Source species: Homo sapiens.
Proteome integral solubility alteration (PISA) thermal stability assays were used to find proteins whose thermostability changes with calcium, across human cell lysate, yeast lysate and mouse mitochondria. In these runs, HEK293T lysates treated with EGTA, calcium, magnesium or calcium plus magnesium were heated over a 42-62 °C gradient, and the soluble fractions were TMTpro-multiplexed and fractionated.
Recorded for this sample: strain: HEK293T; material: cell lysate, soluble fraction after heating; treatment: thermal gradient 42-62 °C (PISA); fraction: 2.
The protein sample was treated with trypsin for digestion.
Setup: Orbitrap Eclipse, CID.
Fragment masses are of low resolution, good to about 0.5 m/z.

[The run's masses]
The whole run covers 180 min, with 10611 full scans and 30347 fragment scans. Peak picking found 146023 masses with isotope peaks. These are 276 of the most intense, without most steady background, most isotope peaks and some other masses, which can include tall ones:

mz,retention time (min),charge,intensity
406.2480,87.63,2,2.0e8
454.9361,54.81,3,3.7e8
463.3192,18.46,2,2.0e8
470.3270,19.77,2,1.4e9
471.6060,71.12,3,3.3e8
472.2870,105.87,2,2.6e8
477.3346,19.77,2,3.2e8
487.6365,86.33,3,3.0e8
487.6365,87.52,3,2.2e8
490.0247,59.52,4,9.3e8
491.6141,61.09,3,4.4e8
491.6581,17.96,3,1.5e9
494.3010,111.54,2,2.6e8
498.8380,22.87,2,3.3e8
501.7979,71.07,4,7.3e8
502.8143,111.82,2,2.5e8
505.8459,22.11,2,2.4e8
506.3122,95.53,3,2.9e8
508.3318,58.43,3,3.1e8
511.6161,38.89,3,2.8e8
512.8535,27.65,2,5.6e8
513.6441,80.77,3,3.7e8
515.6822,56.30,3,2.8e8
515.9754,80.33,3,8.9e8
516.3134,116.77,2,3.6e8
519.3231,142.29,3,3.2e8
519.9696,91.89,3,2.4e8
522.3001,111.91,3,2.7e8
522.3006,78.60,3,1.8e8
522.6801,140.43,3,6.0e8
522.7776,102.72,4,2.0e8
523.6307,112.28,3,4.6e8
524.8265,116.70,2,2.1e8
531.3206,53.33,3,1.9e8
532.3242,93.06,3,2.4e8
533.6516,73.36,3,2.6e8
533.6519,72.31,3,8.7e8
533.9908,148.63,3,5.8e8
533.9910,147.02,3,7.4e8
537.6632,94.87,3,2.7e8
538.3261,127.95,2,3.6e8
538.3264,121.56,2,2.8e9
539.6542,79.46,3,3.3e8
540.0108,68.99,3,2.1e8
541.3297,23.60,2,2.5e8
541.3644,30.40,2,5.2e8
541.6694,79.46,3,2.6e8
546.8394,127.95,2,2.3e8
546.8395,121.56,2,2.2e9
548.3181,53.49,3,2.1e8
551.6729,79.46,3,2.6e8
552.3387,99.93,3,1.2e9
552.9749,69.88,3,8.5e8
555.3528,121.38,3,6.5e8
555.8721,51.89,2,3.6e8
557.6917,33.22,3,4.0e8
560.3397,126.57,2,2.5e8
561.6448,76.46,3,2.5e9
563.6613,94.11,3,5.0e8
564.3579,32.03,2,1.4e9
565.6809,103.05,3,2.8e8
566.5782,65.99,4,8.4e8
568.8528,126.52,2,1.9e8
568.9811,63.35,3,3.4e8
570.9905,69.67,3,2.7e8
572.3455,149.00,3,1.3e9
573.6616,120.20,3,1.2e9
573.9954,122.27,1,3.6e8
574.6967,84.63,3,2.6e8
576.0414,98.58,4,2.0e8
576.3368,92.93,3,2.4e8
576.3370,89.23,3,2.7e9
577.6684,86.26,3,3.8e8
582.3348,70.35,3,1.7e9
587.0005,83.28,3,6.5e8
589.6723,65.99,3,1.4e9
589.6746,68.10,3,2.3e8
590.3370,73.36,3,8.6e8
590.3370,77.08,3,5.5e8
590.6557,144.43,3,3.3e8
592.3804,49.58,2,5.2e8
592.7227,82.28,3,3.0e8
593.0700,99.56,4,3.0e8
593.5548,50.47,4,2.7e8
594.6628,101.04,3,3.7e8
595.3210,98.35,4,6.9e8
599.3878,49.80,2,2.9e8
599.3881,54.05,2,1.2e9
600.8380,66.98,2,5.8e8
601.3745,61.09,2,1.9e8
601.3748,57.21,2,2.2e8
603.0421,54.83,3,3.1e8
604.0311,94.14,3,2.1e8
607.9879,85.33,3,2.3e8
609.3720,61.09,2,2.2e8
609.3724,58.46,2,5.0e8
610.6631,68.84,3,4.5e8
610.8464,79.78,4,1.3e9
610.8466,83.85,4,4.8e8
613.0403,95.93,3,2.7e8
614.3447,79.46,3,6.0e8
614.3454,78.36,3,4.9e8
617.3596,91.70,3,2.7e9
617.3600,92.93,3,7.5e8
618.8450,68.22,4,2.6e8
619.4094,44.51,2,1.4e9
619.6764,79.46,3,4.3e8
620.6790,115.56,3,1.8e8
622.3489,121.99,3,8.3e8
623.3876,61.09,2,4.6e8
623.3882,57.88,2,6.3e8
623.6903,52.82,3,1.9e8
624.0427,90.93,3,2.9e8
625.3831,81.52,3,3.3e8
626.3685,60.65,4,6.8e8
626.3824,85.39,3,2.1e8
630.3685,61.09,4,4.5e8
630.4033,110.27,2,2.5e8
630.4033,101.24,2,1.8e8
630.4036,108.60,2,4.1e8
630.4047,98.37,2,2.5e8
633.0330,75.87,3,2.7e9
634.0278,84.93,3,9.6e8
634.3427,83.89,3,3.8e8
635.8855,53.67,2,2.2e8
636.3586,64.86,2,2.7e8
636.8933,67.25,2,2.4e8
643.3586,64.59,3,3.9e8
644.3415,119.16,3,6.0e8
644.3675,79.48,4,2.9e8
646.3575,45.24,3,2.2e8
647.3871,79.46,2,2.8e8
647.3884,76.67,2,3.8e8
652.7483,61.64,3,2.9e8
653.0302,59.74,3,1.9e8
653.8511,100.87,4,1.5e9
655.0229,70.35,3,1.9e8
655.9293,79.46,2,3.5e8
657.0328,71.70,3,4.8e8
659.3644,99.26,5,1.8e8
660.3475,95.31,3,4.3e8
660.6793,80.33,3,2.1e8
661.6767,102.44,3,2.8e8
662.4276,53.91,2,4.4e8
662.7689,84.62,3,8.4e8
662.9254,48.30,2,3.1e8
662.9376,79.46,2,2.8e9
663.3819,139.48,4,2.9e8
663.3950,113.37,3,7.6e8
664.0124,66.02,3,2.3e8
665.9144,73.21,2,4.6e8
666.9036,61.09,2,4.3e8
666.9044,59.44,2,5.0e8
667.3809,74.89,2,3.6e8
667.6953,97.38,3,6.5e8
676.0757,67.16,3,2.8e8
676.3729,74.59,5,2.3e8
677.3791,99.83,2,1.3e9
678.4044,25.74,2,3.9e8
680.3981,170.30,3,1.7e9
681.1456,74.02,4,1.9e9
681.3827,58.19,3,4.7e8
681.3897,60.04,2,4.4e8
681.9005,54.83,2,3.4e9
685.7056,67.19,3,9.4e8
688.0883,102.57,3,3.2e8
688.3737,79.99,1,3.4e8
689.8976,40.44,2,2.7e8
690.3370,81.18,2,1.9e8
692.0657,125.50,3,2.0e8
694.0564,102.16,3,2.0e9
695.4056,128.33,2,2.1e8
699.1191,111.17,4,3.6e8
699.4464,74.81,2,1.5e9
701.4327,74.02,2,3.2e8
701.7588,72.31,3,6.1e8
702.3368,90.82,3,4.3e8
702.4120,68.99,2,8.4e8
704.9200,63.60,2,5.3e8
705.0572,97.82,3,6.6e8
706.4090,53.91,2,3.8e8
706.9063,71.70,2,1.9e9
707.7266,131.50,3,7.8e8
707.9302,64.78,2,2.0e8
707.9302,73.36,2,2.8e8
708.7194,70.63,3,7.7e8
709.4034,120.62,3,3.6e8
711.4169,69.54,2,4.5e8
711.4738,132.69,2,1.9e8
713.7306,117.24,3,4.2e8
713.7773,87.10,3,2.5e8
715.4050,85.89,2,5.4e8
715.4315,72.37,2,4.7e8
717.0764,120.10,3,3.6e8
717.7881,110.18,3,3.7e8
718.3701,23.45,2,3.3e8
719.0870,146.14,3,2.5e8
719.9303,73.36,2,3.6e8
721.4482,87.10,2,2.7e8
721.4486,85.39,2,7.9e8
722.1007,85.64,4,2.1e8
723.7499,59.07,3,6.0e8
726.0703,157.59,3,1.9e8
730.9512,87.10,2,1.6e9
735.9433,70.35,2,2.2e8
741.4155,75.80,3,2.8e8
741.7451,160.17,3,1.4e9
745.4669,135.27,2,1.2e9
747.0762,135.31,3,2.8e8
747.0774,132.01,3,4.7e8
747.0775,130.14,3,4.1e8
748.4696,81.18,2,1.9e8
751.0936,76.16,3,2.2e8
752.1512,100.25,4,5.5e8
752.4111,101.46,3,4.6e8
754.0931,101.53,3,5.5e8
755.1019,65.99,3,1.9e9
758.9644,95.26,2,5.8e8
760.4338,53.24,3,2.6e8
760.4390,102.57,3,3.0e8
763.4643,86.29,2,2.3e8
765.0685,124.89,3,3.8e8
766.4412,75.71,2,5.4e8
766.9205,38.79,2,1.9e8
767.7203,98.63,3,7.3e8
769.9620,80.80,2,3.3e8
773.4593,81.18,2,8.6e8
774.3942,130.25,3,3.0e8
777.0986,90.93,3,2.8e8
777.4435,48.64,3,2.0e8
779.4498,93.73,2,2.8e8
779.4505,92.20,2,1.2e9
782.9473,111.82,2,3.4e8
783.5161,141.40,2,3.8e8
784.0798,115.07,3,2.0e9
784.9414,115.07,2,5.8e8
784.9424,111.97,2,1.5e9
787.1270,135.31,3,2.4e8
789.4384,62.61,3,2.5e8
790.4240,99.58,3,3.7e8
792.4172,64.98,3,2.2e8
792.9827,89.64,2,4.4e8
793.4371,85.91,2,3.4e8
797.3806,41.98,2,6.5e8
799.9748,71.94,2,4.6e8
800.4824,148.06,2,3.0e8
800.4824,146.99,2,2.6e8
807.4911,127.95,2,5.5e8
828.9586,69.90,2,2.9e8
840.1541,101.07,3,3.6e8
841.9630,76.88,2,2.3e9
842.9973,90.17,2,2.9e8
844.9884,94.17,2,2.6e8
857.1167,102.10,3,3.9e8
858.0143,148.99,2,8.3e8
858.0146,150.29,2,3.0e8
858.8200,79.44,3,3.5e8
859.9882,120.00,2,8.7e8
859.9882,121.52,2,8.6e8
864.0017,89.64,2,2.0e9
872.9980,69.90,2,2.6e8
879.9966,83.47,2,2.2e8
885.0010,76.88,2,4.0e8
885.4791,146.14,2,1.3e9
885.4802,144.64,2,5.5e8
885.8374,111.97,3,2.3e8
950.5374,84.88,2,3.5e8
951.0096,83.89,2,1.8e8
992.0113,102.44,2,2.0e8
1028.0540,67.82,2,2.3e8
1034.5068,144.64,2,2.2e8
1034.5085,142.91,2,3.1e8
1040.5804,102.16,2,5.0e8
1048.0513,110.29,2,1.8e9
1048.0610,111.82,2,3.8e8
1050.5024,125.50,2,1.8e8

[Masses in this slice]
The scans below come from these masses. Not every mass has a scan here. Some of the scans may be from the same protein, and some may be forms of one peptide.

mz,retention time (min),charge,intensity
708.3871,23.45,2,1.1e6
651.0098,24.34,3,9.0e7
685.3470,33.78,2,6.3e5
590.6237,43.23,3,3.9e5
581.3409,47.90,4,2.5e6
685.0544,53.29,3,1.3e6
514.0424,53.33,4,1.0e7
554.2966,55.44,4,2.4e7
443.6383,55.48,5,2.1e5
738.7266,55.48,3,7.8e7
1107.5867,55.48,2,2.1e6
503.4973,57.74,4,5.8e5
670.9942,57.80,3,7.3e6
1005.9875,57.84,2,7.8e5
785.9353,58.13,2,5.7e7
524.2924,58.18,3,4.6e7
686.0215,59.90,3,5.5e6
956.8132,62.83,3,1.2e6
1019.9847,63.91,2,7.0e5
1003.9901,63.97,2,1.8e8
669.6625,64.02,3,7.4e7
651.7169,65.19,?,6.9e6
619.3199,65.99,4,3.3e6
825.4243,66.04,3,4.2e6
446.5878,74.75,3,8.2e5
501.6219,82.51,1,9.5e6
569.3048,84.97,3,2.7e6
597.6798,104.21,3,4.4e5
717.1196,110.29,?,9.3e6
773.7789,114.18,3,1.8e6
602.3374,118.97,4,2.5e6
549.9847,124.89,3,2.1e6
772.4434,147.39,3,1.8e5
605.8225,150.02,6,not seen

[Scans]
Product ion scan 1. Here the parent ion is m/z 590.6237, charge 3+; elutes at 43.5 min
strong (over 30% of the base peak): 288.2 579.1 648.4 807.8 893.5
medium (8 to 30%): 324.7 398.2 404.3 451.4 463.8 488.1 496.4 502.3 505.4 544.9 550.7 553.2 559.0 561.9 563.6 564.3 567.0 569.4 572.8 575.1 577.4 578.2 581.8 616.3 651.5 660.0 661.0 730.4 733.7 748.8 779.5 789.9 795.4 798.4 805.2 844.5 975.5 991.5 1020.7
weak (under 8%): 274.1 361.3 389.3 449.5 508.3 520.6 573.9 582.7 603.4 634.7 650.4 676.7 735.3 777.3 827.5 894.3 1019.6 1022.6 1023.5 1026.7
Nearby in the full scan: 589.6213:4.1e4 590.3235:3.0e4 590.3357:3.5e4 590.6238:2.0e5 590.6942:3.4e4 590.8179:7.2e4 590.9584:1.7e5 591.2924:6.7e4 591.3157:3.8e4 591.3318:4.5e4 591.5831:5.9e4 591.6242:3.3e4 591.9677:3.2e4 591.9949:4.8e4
Candidate: (tmtpro)-ASNAM(ox)MNNNDLVR
Estimated confidence: probable
Alternatives: (tmtpro)-ASNAMM(ox)NNNDLVR - outside chance
Too few site-determining ions to place the modification firmly.
Peak annotations, taking the likeliest candidate: [(274.1, "y2"), (463.8, "b6^2"), (502.3, "y4"), (561.9, "y9^2"), (577.4, "b3"), (578.2, "b3+i"), (616.3, "y5"), (648.4, "b4"), (730.4, "y6"), (748.8, "b11^2"), (795.4, "b5"), (798.4, "b12^2"), (827.5, "y7-17"), (844.5, "y7"), (975.5, "y8"), (1022.6, "b7-18")]

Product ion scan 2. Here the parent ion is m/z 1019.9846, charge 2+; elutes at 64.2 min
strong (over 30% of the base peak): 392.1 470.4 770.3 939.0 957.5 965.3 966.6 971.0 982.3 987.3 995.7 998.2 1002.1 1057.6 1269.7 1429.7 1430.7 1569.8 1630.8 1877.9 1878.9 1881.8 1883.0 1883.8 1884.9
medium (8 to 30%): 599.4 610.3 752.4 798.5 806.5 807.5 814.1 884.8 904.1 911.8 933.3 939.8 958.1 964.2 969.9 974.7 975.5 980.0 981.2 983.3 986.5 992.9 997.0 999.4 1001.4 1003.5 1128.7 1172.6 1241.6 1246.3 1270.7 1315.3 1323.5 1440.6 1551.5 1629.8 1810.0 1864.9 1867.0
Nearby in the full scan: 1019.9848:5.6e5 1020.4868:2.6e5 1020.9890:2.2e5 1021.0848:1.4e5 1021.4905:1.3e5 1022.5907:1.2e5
Candidate: (tmtpro)-SW(diox)C(cam)PDC(cam)VQAEPVVR
Estimated confidence: probable
Peak annotations: [(392.1, "b1"), (470.4, "y4"), (599.4, "y5"), (610.3, "b2"), (752.4, "b3-18"), (770.3, "b3"), (798.5, "y7"), (982.3, "b5"), (983.3, "b5+i"), (1057.6, "y9"), (1172.6, "y10"), (1241.6, "b7"), (1269.7, "y11"), (1270.7, "y11+i"), (1429.7, "y12"), (1430.7, "y12+i"), (1440.6, "b9"), (1569.8, "b10"), (1629.8, "y13-18"), (1630.8, "y13-18+i"), (1864.9, "b13")]

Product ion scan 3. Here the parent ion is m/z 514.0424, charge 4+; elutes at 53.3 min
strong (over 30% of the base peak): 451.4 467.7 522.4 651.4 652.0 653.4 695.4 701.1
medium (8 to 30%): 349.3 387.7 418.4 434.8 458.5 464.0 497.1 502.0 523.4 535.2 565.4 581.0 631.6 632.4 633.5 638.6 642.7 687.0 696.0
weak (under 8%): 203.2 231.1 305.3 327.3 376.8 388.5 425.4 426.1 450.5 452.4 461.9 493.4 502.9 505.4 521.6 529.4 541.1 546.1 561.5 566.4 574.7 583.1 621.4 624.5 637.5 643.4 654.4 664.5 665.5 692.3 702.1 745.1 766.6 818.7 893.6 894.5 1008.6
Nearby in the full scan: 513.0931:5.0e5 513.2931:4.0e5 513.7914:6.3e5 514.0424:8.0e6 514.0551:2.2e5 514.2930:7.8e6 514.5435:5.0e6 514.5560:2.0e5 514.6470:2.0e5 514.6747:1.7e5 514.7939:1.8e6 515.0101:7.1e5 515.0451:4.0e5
Candidate: (tmtpro)-IFVNDDRHVMAK(tmtpro)
Estimated confidence: secure
Peak annotations: [(327.3, "y3^2"), (349.3, "y6^3"), (376.8, "y4^2"), (387.7, "y7^3"), (418.4, "b1"), (434.8, "b8^3"), (451.4, "y1"), (452.4, "y1+i"), (464.0, "y9^3"), (467.7, "b9^3"), (497.1, "y10^3"), (522.4, "y2"), (535.2, "b11^3"), (565.4, "b2"), (566.4, "b2+i"), (581.0, "y7^2"), (583.1, "b7^2"), (638.6, "y8^2"), (651.4, "b8^2"), (653.4, "y3"), (654.4, "y3+i"), (664.5, "b3"), (665.5, "b3+i"), (695.4, "y9^2"), (701.1, "b9^2"), (745.1, "y10^2"), (766.6, "b10^2"), (818.7, "y11^2"), (893.6, "b5"), (894.5, "b5+i"), (1008.6, "b6")]

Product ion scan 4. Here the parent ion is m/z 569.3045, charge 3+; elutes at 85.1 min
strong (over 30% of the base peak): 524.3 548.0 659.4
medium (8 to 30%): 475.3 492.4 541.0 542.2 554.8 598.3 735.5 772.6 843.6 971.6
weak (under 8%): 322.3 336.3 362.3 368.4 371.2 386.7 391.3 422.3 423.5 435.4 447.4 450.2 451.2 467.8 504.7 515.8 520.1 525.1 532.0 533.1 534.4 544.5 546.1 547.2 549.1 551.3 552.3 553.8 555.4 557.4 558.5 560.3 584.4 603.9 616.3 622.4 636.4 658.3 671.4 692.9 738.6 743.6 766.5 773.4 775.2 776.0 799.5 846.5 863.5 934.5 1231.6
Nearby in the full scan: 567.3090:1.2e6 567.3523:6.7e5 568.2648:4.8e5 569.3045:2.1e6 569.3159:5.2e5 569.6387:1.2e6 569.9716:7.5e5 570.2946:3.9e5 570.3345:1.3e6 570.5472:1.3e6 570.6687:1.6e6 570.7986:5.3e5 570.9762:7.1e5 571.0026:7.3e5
Candidate: unknown

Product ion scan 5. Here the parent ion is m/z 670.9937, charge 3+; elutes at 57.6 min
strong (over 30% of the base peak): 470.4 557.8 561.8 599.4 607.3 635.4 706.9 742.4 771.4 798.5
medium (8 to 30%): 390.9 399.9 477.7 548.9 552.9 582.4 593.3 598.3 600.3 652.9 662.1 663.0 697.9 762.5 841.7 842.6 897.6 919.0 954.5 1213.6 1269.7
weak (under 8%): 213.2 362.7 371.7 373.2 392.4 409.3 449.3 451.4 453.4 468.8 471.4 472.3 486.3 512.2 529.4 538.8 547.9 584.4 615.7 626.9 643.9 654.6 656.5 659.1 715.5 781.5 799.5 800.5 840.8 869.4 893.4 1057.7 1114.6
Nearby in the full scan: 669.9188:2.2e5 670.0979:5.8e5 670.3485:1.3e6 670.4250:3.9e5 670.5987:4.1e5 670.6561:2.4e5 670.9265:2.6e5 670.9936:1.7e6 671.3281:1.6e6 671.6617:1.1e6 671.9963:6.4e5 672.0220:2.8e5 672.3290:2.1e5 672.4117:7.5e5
Compared with scan 2, this peptide measures about 28.00 Da lighter. Shared peaks include scan 2's b1, y4, y5, y7, y9 and y11. Moved by the same mass: that scan's b2 to 582.4, b3 to 742.4, b5 to 954.5, b7 to 1213.6.
Candidate: (tmtpro)-SW(kyn)C(cam)PDC(cam)VQAEPVVR
Estimated confidence: probable
Peak annotations: [(373.2, "y3"), (390.9, "y7-18^2"), (392.4, "b1"), (399.9, "y7^2"), (449.3, "y8^2"), (453.4, "y4-17"), (470.4, "y4"), (471.4, "y4+i"), (529.4, "y9^2"), (557.8, "b6^2"), (582.4, "b2"), (598.3, "b7-18^2"), (599.4, "y5"), (600.3, "y5+i"), (607.3, "b7^2"), (635.4, "y11^2"), (697.9, "b9-18^2"), (706.9, "b9^2"), (715.5, "y12^2"), (742.4, "b3"), (762.5, "b10-18^2"), (771.4, "b10^2"), (781.5, "y7-17"), (798.5, "y7"), (799.5, "y7+i"), (897.6, "y8"), (919.0, "b13^2"), (954.5, "b5"), (1057.7, "y9"), (1114.6, "b6"), (1213.6, "b7"), (1269.7, "y11")]

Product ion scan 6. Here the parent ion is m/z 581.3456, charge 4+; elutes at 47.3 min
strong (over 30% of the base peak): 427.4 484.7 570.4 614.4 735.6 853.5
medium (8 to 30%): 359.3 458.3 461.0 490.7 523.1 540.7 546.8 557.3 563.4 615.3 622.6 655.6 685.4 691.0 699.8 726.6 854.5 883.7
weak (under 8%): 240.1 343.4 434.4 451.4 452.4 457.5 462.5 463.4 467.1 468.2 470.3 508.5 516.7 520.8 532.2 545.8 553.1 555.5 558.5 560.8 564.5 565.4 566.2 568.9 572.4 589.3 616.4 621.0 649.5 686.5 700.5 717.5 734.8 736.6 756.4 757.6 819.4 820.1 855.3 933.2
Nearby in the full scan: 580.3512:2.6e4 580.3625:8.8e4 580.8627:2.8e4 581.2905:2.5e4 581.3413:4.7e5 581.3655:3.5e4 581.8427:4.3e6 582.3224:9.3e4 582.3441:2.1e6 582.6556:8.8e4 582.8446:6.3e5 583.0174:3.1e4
Candidate: (tmtpro)-K(tmtpro)TTTLSGTAPAAGVVPSR
Estimated confidence: secure
Peak annotations: [(359.3, "y3"), (427.4, "y9^2"), (458.3, "y4"), (520.8, "b4^2"), (557.3, "y5"), (558.5, "y5+i"), (614.4, "y6"), (615.3, "y6+i"), (621.0, "b6^2"), (649.5, "b7^2"), (685.4, "y7"), (686.5, "y7+i"), (699.8, "b8^2"), (726.6, "b9-18^2"), (735.6, "b9^2"), (756.4, "y8"), (819.4, "b11^2"), (853.5, "y9"), (854.5, "y9+i"), (883.7, "b13^2"), (933.2, "b14^2")]

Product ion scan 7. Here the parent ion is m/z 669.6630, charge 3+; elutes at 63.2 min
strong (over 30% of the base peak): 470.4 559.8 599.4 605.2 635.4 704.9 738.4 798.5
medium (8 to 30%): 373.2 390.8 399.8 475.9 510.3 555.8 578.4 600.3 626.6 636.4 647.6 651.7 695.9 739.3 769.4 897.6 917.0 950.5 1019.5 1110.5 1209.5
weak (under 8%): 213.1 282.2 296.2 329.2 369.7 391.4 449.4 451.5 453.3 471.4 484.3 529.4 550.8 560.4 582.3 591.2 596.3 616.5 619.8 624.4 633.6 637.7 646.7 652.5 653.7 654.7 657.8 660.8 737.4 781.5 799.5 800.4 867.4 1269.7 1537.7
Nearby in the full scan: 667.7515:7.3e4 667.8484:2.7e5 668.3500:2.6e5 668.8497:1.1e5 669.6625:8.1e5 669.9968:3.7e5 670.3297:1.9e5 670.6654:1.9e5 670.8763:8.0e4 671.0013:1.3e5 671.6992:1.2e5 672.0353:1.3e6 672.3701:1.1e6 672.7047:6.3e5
Relative to scan 5, the neutral mass is about 3.99 Da lighter. Shared peaks include that scan's y5, y7, y7^2, y8, y8^2, y9^2, y11 and y11^2. Moved by the same mass, divided by the ion's charge: that scan's b2 to 578.4, b3 to 738.4, b5 to 950.5, b6 to 1110.5, b6^2 to 555.8.
Candidate: (tmtpro)-SWC(cam)PDC(cam)VQAEPVVR
Estimated confidence: secure
Peak annotations: [(373.2, "y3"), (390.8, "y7-18^2"), (399.8, "y7^2"), (449.4, "y8^2"), (453.3, "y4-17"), (470.4, "y4"), (471.4, "y4+i"), (475.9, "b5^2"), (529.4, "y9^2"), (555.8, "b6^2"), (560.4, "b2-18"), (578.4, "b2"), (582.3, "y5-17"), (596.3, "b7-18^2"), (599.4, "y5"), (600.3, "y5+i"), (605.2, "b7^2"), (626.6, "y11-18^2"), (635.4, "y11^2"), (695.9, "b9-18^2"), (704.9, "b9^2"), (738.4, "b3"), (739.3, "b3+i"), (769.4, "b10^2"), (781.5, "y7-17"), (798.5, "y7"), (867.4, "b12^2"), (897.6, "y8"), (917.0, "b13^2"), (950.5, "b5"), (1110.5, "b6"), (1209.5, "b7"), (1269.7, "y11"), (1537.7, "b10")]

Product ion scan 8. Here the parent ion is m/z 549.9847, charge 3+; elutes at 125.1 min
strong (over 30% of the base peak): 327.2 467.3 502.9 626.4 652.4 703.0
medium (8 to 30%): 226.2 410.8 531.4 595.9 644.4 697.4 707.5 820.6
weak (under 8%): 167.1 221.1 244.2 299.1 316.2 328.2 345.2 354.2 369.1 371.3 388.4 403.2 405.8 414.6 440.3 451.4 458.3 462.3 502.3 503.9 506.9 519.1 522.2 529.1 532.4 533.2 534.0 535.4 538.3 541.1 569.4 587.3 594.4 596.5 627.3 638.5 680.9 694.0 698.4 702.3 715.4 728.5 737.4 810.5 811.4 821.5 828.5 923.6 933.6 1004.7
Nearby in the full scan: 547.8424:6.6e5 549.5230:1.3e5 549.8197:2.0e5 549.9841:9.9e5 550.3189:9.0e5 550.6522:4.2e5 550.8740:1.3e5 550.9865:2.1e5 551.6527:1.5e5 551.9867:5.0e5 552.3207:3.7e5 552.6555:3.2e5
Candidate: (tmtpro)-TGMILLAGEITS(-h2o)R
Estimated confidence: favoured
Alternatives: (tmtpro)-TGMILLAGEIT(-h2o)SR - outside chance
Too few site-determining ions to place the modification firmly.
Peak annotations, taking the likeliest candidate: [(226.2, "y2-18"), (244.2, "y2"), (327.2, "y3-18"), (405.8, "y8-18^2"), (410.8, "b5^2"), (440.3, "y4-18"), (462.3, "y9-18^2"), (467.3, "b6^2"), (502.9, "b7^2"), (531.4, "b8^2"), (569.4, "y5-18"), (595.9, "b9^2"), (644.4, "y6"), (652.4, "b10^2"), (694.0, "b11-18^2"), (697.4, "y7-18"), (698.4, "y7-18+i"), (703.0, "b11^2"), (707.5, "b4"), (715.4, "y7"), (728.5, "b12-18^2"), (737.4, "b12^2"), (810.5, "y8-18"), (811.4, "y8-18+i"), (820.6, "b5"), (821.5, "b5+i"), (933.6, "b6")]

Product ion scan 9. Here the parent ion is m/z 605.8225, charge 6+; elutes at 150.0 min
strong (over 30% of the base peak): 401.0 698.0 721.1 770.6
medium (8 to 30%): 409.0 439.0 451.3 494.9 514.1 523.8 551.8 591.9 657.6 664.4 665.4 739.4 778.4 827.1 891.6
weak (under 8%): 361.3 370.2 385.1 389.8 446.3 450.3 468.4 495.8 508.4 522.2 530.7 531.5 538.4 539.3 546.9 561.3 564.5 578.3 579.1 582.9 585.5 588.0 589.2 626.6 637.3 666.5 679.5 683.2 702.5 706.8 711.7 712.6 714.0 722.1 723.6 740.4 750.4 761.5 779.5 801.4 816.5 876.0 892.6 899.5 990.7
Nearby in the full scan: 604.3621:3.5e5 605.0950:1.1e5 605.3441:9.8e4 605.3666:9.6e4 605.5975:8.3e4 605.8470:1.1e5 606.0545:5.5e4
Candidate: (tmtpro)-YASIC(cam)QQN(deam)GIVPIVEPEILPDGDHDLK(tmtpro)
Estimated confidence: probable
Peak annotations: [(409.0, "y4^2"), (451.3, "y1"), (468.4, "b1"), (494.9, "y6^2"), (539.3, "b2"), (564.5, "y2"), (657.6, "y9^2"), (664.4, "b9^2"), (679.5, "y3"), (698.0, "y16^3"), (721.1, "b10^2"), (739.4, "b4"), (740.4, "b4+i"), (770.6, "b11^2"), (778.4, "y11^2"), (816.5, "y4"), (827.1, "y12^2"), (891.6, "y13^2"), (899.5, "b5")]

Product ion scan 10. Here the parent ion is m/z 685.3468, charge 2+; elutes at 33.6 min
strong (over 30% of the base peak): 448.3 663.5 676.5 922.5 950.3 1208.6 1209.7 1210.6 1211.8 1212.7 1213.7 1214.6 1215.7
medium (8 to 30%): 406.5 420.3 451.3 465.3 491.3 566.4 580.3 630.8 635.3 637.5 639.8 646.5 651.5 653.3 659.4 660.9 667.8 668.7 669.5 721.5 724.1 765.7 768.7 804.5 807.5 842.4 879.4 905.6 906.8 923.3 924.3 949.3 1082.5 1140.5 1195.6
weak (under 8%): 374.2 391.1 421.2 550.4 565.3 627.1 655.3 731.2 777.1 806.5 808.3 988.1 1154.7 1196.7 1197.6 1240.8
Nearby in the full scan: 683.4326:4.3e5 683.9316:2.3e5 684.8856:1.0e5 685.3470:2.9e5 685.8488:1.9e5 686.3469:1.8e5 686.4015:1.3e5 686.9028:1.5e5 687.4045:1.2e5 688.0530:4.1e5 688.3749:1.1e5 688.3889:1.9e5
Candidate: (tmtpro)-C(cam)TLQDC(cam)LR
Estimated confidence: secure
Peak annotations: [(448.3, "y3"), (465.3, "b1"), (566.4, "b2"), (651.5, "a3"), (676.5, "parent-18^2"), (804.5, "y6"), (807.5, "b4"), (922.5, "b5"), (1082.5, "b6"), (1195.6, "b7"), (1196.7, "b7+i")]

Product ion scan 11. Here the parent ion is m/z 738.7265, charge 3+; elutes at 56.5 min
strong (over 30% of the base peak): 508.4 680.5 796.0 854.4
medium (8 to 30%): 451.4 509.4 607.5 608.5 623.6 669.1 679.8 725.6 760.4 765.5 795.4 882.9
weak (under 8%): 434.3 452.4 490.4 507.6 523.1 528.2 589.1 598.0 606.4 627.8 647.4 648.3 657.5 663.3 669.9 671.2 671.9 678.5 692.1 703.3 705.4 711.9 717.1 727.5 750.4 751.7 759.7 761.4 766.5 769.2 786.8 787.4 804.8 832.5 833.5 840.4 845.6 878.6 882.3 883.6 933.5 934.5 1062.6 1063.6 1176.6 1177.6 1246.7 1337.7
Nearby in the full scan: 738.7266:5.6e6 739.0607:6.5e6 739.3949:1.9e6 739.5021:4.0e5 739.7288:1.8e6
Candidate: (tmtpro)-ENVNATENC(cam)ISAVGK(tmtpro)
Estimated confidence: secure
Peak annotations: [(451.4, "y1"), (452.4, "y1+i"), (508.4, "y2"), (509.4, "y2+i"), (589.1, "b8^2"), (607.5, "y3"), (608.5, "y3+i"), (647.4, "b3"), (669.1, "b9^2"), (678.5, "y4"), (725.6, "b10^2"), (765.5, "y5"), (766.5, "y5+i"), (795.4, "b12-18^2"), (832.5, "b5"), (833.5, "b5+i"), (854.4, "b13^2"), (882.9, "b14^2"), (933.5, "b6"), (934.5, "b6+i"), (1062.6, "b7"), (1176.6, "b8")]

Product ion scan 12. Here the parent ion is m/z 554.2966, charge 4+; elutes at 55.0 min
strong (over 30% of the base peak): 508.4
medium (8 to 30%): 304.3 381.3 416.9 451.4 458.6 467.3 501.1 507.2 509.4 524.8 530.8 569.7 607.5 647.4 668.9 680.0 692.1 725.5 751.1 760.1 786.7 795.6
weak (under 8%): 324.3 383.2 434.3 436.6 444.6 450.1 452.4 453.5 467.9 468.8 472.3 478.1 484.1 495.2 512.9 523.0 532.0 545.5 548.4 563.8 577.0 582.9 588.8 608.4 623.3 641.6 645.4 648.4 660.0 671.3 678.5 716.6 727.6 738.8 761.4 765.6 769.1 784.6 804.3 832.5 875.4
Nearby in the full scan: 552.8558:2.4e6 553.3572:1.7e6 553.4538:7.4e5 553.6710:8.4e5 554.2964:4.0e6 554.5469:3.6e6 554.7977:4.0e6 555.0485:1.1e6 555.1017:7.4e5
The same neutral mass as scan 11, in a different charge state, but 2 min earlier. Shared peaks include that scan's b5, b9^2, b10^2, y1, y2, y3, y4 and y5.
Candidate: (tmtpro)-ENVNATENC(cam)ISAVGK(tmtpro)
Estimated confidence: secure
Peak annotations: [(304.3, "y3^2"), (451.4, "y1"), (452.4, "y1+i"), (508.4, "y2"), (509.4, "y2+i"), (548.4, "b2"), (607.5, "y3"), (608.4, "y3+i"), (647.4, "b3"), (648.4, "b3+i"), (668.9, "b9^2"), (678.5, "y4"), (692.1, "y10^2"), (725.5, "b10^2"), (760.1, "b11-18^2"), (761.4, "b4"), (765.6, "y5"), (795.6, "b12-18^2"), (832.5, "b5")]

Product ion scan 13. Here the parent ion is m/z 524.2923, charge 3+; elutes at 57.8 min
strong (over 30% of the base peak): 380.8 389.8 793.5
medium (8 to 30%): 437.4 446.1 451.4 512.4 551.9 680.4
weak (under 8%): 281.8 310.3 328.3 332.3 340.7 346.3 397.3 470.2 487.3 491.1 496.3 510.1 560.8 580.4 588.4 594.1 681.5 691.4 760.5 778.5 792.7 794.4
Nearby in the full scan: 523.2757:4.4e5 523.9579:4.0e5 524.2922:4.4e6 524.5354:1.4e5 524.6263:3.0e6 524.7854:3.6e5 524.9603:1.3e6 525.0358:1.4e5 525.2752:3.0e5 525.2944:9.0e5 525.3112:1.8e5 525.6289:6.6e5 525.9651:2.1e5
Candidate: (tmtpro)-DMELPTEK(tmtpro)
Estimated confidence: secure
Peak annotations: [(380.8, "y4-18^2"), (389.8, "y4^2"), (397.3, "b4^2"), (446.1, "b5^2 or y5^2"), (451.4, "y1"), (487.3, "b6-18^2"), (496.3, "b6^2"), (551.9, "b7-18^2"), (560.8, "b7^2"), (580.4, "y2"), (680.4, "b3"), (760.5, "y4-18"), (778.5, "y4"), (793.5, "b4"), (794.4, "b4+i")]

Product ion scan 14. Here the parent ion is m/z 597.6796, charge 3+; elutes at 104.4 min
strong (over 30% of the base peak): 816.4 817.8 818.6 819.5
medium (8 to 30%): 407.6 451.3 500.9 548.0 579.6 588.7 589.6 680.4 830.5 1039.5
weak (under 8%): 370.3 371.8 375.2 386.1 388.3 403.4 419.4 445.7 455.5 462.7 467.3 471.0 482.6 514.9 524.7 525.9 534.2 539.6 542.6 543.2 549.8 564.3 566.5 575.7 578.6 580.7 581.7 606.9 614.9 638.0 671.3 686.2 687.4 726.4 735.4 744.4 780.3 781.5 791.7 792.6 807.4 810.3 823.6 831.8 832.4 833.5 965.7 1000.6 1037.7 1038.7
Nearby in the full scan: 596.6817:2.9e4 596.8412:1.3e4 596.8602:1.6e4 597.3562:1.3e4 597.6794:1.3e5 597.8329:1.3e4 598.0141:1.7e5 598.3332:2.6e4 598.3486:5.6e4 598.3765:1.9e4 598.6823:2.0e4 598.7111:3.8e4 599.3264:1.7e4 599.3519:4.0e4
Candidate: (tmtpro)-DPPDVLDRQK(tmtpro)
Estimated confidence: probable
Alternatives: (tmtpro)-NDMDK(tmtpro)QK(tmtpro) - outside chance
Another sequence also explains some of the peaks.
Peak annotations, taking the likeliest candidate: [(451.3, "y1"), (579.6, "y2"), (580.7, "y2+i"), (589.6, "y7^2"), (735.4, "y3")]

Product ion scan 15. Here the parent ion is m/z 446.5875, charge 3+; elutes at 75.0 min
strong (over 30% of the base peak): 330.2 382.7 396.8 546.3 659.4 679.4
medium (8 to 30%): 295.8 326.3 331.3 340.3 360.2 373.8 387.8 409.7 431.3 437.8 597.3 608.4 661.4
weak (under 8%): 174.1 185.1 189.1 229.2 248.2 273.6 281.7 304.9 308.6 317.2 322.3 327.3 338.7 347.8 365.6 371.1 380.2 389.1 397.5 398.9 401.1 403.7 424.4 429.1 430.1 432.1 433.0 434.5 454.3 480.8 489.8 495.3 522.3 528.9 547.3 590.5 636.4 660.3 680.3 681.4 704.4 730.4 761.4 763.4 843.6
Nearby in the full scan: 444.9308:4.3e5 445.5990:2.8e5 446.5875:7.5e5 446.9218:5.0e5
Candidate: (tmtpro)-W(kyn)LAIDANAR
Estimated confidence: probable
Peak annotations: [(229.2, "y2-17"), (273.6, "y5^2"), (330.2, "y6^2"), (340.3, "b3^2"), (360.2, "y3"), (365.6, "y7^2"), (387.8, "b4-18^2"), (396.8, "b4^2"), (431.3, "y4"), (432.1, "y4+i"), (489.8, "b6^2"), (495.3, "b1"), (546.3, "y5"), (547.3, "y5+i"), (608.4, "b2"), (659.4, "y6"), (660.3, "y6+i"), (661.4, "b3-18"), (679.4, "b3"), (680.3, "b3+i"), (730.4, "y7")]

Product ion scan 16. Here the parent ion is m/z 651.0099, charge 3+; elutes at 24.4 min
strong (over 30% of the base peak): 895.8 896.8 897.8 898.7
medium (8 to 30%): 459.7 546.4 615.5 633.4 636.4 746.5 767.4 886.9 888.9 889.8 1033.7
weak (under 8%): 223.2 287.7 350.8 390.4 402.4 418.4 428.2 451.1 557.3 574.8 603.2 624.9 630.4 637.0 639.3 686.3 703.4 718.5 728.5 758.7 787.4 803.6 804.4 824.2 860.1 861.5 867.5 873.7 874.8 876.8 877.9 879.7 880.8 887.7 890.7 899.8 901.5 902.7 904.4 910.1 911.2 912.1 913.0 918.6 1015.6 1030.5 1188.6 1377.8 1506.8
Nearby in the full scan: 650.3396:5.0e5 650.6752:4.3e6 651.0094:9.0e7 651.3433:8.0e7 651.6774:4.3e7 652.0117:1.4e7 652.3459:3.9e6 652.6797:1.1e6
Candidate: (tmtpro)-LQSIGTENTEENRR
Estimated confidence: secure
Peak annotations: [(223.2, "y3^2"), (287.7, "y4^2"), (390.4, "a1"), (418.4, "b1"), (459.7, "y7^2"), (546.4, "b2"), (557.3, "y4-17"), (615.5, "b3-18"), (624.9, "b9^2"), (633.4, "b3"), (686.3, "y5-17"), (728.5, "b4-18"), (746.5, "b4"), (767.4, "y13^2"), (787.4, "y6-17"), (803.6, "b5"), (888.9, "b13^2"), (901.5, "y7-17"), (918.6, "y7"), (1015.6, "b7-18"), (1030.5, "y8-17"), (1033.7, "b7"), (1377.8, "b10"), (1506.8, "b11")]

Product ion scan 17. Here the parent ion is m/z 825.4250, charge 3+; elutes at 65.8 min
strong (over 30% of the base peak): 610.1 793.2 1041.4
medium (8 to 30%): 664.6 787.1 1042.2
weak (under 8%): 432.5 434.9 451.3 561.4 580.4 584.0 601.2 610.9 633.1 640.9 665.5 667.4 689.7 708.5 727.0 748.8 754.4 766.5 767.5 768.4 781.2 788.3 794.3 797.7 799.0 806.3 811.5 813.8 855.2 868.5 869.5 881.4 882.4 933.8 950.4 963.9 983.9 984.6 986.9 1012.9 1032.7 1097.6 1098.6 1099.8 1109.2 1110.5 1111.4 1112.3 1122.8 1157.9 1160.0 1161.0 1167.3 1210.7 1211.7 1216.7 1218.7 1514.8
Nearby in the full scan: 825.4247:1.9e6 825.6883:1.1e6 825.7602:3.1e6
Candidate: (tmtpro)-K(tmtpro)GS(ph)STDISEDWEK(tmtpro)
Estimated confidence: probable
Alternatives: (tmtpro)-K(tmtpro)GSS(ph)TDISEDWEK(tmtpro) - outside chance
Too few site-determining ions to place the modification firmly.
Peak annotations, taking the likeliest candidate: [(432.5, "b3-98^2"), (451.3, "y1"), (580.4, "y2"), (584.0, "b6-98^2"), (633.1, "b6^2"), (689.7, "b7^2"), (793.2, "parent-98^3"), (806.3, "b10-98^2"), (855.2, "b10^2"), (881.4, "y4"), (882.4, "y4+i"), (1097.6, "y6"), (1098.6, "y6+i"), (1210.7, "y7")]

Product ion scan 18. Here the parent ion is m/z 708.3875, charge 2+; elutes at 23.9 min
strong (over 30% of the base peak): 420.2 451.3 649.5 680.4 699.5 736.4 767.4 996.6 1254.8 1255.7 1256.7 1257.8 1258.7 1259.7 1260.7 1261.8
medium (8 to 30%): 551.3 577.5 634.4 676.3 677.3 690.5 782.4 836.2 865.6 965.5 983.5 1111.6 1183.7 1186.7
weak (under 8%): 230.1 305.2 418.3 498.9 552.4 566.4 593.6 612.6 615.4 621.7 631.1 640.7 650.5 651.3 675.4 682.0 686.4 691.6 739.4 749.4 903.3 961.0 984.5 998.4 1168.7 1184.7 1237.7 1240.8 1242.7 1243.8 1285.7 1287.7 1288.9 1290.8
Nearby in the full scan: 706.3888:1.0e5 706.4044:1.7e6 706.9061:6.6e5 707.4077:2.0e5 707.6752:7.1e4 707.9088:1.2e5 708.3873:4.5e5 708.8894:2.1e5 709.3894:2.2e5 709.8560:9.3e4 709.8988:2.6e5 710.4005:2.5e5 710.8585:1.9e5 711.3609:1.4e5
Candidate: (tmtpro)-DMESPTK(tmtpro)
Estimated confidence: secure
Peak annotations: [(420.2, "b1"), (451.3, "y1"), (498.9, "y6^2"), (551.3, "b2"), (552.4, "y2"), (649.5, "y3"), (650.5, "y3+i"), (680.4, "b3"), (699.5, "parent-18^2"), (736.4, "y4"), (739.4, "a4"), (749.4, "b4-18"), (767.4, "b4"), (865.6, "y5"), (965.5, "b6"), (996.6, "y6")]

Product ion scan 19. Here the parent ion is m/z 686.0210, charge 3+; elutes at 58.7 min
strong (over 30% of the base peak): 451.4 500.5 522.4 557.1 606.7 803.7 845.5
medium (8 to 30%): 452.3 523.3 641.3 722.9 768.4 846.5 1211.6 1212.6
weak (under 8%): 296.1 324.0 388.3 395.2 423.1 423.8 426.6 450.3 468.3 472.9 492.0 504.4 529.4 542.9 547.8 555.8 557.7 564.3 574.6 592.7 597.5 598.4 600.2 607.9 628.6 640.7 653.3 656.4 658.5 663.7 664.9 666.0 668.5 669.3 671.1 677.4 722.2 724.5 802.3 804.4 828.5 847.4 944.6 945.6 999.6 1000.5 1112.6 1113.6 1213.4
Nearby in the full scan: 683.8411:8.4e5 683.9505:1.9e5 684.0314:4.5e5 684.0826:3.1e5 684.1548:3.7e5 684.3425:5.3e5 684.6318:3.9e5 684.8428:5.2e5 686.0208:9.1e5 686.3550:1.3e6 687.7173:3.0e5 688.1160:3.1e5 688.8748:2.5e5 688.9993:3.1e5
Candidate: (tmtpro)-STAC(cam)QM(ox)LVC(cam)YAK(tmtpro)
Estimated confidence: secure
Peak annotations: [(451.4, "y1"), (452.3, "y1+i"), (472.9, "y5^2"), (500.5, "b6^2"), (522.4, "y2"), (523.3, "y2+i"), (547.8, "b7-18^2"), (557.1, "b7^2"), (564.3, "b3"), (597.5, "b8-18^2"), (606.7, "b8^2"), (668.5, "y3-17"), (669.3, "y3-17+i"), (677.4, "b9-18^2"), (803.7, "b11^2"), (828.5, "y4-17"), (845.5, "y4"), (944.6, "y5"), (999.6, "b6"), (1112.6, "b7"), (1211.6, "b8")]

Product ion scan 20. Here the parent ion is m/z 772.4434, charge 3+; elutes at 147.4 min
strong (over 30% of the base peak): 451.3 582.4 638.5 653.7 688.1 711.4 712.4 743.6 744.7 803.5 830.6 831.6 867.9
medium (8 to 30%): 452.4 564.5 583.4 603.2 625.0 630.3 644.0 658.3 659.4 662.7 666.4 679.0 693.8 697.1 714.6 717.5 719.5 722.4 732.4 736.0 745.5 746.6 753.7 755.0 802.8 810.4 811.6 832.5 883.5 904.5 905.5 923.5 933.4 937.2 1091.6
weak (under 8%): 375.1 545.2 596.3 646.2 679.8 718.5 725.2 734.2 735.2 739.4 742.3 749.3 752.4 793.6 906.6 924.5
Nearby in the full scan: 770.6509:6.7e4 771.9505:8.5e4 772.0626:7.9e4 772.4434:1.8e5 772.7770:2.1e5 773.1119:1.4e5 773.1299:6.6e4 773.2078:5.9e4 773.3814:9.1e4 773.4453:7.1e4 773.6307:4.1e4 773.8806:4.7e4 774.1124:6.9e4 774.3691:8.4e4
Candidate: (tmtpro)-LVEALPYNTSLVEMK(tmtpro)
Estimated confidence: secure
Peak annotations: [(451.3, "y1"), (452.4, "y1+i"), (582.4, "y2"), (583.4, "y2+i"), (603.2, "b8^2"), (653.7, "b9^2"), (688.1, "b10-18^2"), (697.1, "b10^2"), (711.4, "y3"), (712.4, "y3+i"), (717.5, "b4"), (718.5, "b4+i"), (743.6, "y10^2"), (744.7, "b11-18^2"), (753.7, "b11^2"), (803.5, "b12^2"), (810.4, "y4"), (830.6, "b5"), (831.6, "b5+i"), (867.9, "b13^2"), (905.5, "y5-18"), (923.5, "y5"), (924.5, "y5+i")]

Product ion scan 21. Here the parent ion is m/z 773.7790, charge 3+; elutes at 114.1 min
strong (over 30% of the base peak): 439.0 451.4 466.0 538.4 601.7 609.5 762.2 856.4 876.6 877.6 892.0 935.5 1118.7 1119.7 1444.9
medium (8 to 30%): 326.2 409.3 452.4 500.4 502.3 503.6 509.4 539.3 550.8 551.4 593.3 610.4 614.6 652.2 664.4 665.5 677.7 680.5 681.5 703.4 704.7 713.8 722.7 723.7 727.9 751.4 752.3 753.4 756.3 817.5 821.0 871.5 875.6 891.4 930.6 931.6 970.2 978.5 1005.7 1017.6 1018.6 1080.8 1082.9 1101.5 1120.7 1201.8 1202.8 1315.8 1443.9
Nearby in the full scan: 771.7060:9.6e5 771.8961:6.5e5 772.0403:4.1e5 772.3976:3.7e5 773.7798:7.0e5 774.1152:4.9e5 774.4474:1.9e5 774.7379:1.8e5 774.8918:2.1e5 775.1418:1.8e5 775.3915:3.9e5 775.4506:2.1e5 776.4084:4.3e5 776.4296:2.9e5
Candidate: (tmtpro)-MGPLNISTPVEPVAASK(tmtpro)
Estimated confidence: secure
Peak annotations: [(439.0, "y6^2"), (451.4, "y1"), (452.4, "y1+i"), (466.0, "b6^2"), (538.4, "y2"), (539.3, "y2+i"), (601.7, "y9^2"), (609.5, "y3"), (610.4, "y3+i"), (652.2, "y10^2"), (680.5, "y4"), (703.4, "b4"), (722.7, "b11^2"), (762.2, "b12-18^2"), (817.5, "b5"), (856.4, "b14^2"), (876.6, "y6"), (877.6, "y6+i"), (930.6, "b6"), (1005.7, "y7"), (1017.6, "b7"), (1118.7, "b8"), (1119.7, "b8+i"), (1201.8, "y9"), (1202.8, "y9+i"), (1443.9, "b11")]

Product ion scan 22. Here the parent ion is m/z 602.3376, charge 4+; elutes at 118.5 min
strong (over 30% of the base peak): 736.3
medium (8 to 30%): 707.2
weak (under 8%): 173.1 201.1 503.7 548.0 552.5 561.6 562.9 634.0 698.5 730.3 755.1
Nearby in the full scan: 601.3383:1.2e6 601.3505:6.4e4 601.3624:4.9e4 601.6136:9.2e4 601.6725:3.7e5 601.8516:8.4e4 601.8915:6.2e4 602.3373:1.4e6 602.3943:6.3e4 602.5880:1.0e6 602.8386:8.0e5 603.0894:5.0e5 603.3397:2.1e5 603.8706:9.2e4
Candidate: TVSPDRLELEAAQK(tmtpro)FLER
Estimated confidence: probable
Peak annotations: [(201.1, "b2"), (634.0, "y8^2"), (698.5, "y9^2"), (707.2, "y15^3"), (736.3, "y16^3")]

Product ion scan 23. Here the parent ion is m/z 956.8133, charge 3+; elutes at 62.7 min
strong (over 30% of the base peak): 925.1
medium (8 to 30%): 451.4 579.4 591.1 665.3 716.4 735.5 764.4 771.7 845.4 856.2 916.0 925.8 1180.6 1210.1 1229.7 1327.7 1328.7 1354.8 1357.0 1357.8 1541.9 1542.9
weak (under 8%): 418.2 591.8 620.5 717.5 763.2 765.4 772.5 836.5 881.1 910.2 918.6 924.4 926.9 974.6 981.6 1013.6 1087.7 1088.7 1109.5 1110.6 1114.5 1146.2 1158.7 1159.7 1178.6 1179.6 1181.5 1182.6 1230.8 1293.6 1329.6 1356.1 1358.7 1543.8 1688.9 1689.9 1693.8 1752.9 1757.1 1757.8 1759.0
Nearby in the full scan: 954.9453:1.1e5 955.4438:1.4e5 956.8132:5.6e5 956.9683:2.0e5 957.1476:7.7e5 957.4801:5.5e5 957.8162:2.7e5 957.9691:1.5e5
Candidate: (tmtpro)-AC(cam)EVC(cam)GQAFPSQAALEEHQK(tmtpro)
Estimated confidence: secure
Peak annotations: [(451.4, "y1"), (579.4, "y2"), (591.1, "b8^2"), (665.3, "b3"), (716.4, "y3"), (717.5, "y3+i"), (735.5, "y17^3"), (764.4, "b4"), (765.4, "b4+i"), (771.7, "y11^2"), (845.4, "y4 or y12^2"), (856.2, "b13^2"), (924.4, "b5"), (974.6, "y5"), (981.6, "b6"), (1087.7, "y6"), (1109.5, "b7"), (1110.6, "b7+i"), (1158.7, "y7"), (1159.7, "y7+i"), (1180.6, "b8"), (1181.5, "b8+i"), (1229.7, "y8"), (1230.8, "y8+i"), (1327.7, "b9"), (1357.8, "y9"), (1358.7, "y9+i"), (1541.9, "y11"), (1688.9, "y12"), (1689.9, "y12+i"), (1693.8, "b13-17")]

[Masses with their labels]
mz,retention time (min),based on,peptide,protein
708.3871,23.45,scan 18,(tmtpro)-DMESPTK(tmtpro),MAP4
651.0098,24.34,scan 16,(tmtpro)-LQSIGTENTEENRR,ALDOA
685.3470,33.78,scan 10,(tmtpro)-C(cam)TLQDC(cam)LR,USP8
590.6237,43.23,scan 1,(tmtpro)-ASNAM(ox)MNNNDLVR (site uncertain),TMOD1
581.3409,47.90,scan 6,(tmtpro)-K(tmtpro)TTTLSGTAPAAGVVPSR,MAP4
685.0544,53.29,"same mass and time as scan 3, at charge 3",(tmtpro)-IFVNDDRHVMAK(tmtpro),ILF3
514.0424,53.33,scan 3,(tmtpro)-IFVNDDRHVMAK(tmtpro),ILF3
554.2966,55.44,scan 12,(tmtpro)-ENVNATENC(cam)ISAVGK(tmtpro),IPO5
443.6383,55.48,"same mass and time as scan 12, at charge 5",(tmtpro)-ENVNATENC(cam)ISAVGK(tmtpro),IPO5
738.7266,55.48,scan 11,(tmtpro)-ENVNATENC(cam)ISAVGK(tmtpro),IPO5
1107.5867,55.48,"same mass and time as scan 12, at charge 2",(tmtpro)-ENVNATENC(cam)ISAVGK(tmtpro),IPO5
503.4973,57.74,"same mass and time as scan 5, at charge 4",(tmtpro)-SW(kyn)C(cam)PDC(cam)VQAEPVVR,TXNDC17
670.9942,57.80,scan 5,(tmtpro)-SW(kyn)C(cam)PDC(cam)VQAEPVVR,TXNDC17
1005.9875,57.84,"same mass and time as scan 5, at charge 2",(tmtpro)-SW(kyn)C(cam)PDC(cam)VQAEPVVR,TXNDC17
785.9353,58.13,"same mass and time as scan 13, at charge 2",(tmtpro)-DMELPTEK(tmtpro),MAP4
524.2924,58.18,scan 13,(tmtpro)-DMELPTEK(tmtpro),MAP4
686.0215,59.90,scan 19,(tmtpro)-STAC(cam)QM(ox)LVC(cam)YAK(tmtpro),IPO5
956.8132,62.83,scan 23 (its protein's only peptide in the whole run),(tmtpro)-AC(cam)EVC(cam)GQAFPSQAALEEHQK(tmtpro),SALL2 (rests on one peptide)
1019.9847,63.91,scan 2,(tmtpro)-SW(diox)C(cam)PDC(cam)VQAEPVVR,TXNDC17
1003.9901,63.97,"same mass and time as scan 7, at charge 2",(tmtpro)-SWC(cam)PDC(cam)VQAEPVVR,TXNDC17
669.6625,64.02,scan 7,(tmtpro)-SWC(cam)PDC(cam)VQAEPVVR,TXNDC17
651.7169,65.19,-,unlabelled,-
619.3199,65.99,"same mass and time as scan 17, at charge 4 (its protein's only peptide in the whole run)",(tmtpro)-K(tmtpro)GS(ph)STDISEDWEK(tmtpro) (site uncertain),BSDC1 (rests on one peptide)
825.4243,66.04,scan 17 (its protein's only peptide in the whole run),(tmtpro)-K(tmtpro)GS(ph)STDISEDWEK(tmtpro) (site uncertain),BSDC1 (rests on one peptide)
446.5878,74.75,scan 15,(tmtpro)-W(kyn)LAIDANAR,KPNB1
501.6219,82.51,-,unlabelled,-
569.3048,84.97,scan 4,unlabelled,-
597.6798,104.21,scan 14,(tmtpro)-DPPDVLDRQK(tmtpro),ILF3 (or a close relative)
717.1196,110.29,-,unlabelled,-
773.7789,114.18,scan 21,(tmtpro)-MGPLNISTPVEPVAASK(tmtpro),USP8
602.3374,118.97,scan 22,TVSPDRLELEAAQK(tmtpro)FLER,KPNB1
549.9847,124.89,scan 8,(tmtpro)-TGMILLAGEITS(-h2o)R (site uncertain),MAT2A
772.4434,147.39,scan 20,(tmtpro)-LVEALPYNTSLVEMK(tmtpro),TMOD1
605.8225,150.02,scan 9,(tmtpro)-YASIC(cam)QQN(deam)GIVPIVEPEILPDGDHDLK(tmtpro),ALDOA (or a close relative)

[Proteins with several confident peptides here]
- Scans 1 and 20: 2 peptides of Tropomodulin-1 (TMOD1, P28289). These scans cover residues 272-286 and 328-340 of its 359 residues.
- Scans 3 and 14: 2 peptides of Interleukin enhancer-binding factor 3 (ILF3, Q12906). These scans cover residues 6-17 and 193-202 of its 894 residues. 1 of the peptides could also come from a close relative.
- Scans 6, 13 and 18: 3 peptides of Microtubule-associated protein 4 (MAP4, P27816). These scans cover residues 277-283, 305-312 and 871-888 of its 1152 residues.
- Scans 9 and 16: 2 peptides of Fructose-bisphosphate aldolase A (ALDOA, P04075). These scans cover residues 44-57 and 174-200 of its 364 residues. 1 of the peptides could also come from a close relative.
- Scans 10 and 21: 2 peptides of Ubiquitin carboxyl-terminal hydrolase 8 (USP8, P40818). These scans cover residues 372-388 and 962-969 of its 1118 residues.
- Scans 11, 12 and 19: 2 peptides of Importin-5 (IPO5, O00410). These scans cover residues 679-690 and 964-978 of its 1097 residues.
- Scans 15 and 22: 2 peptides of Importin subunit beta-1 (KPNB1, Q14974). These scans cover residues 10-27 and 80-88 of its 876 residues.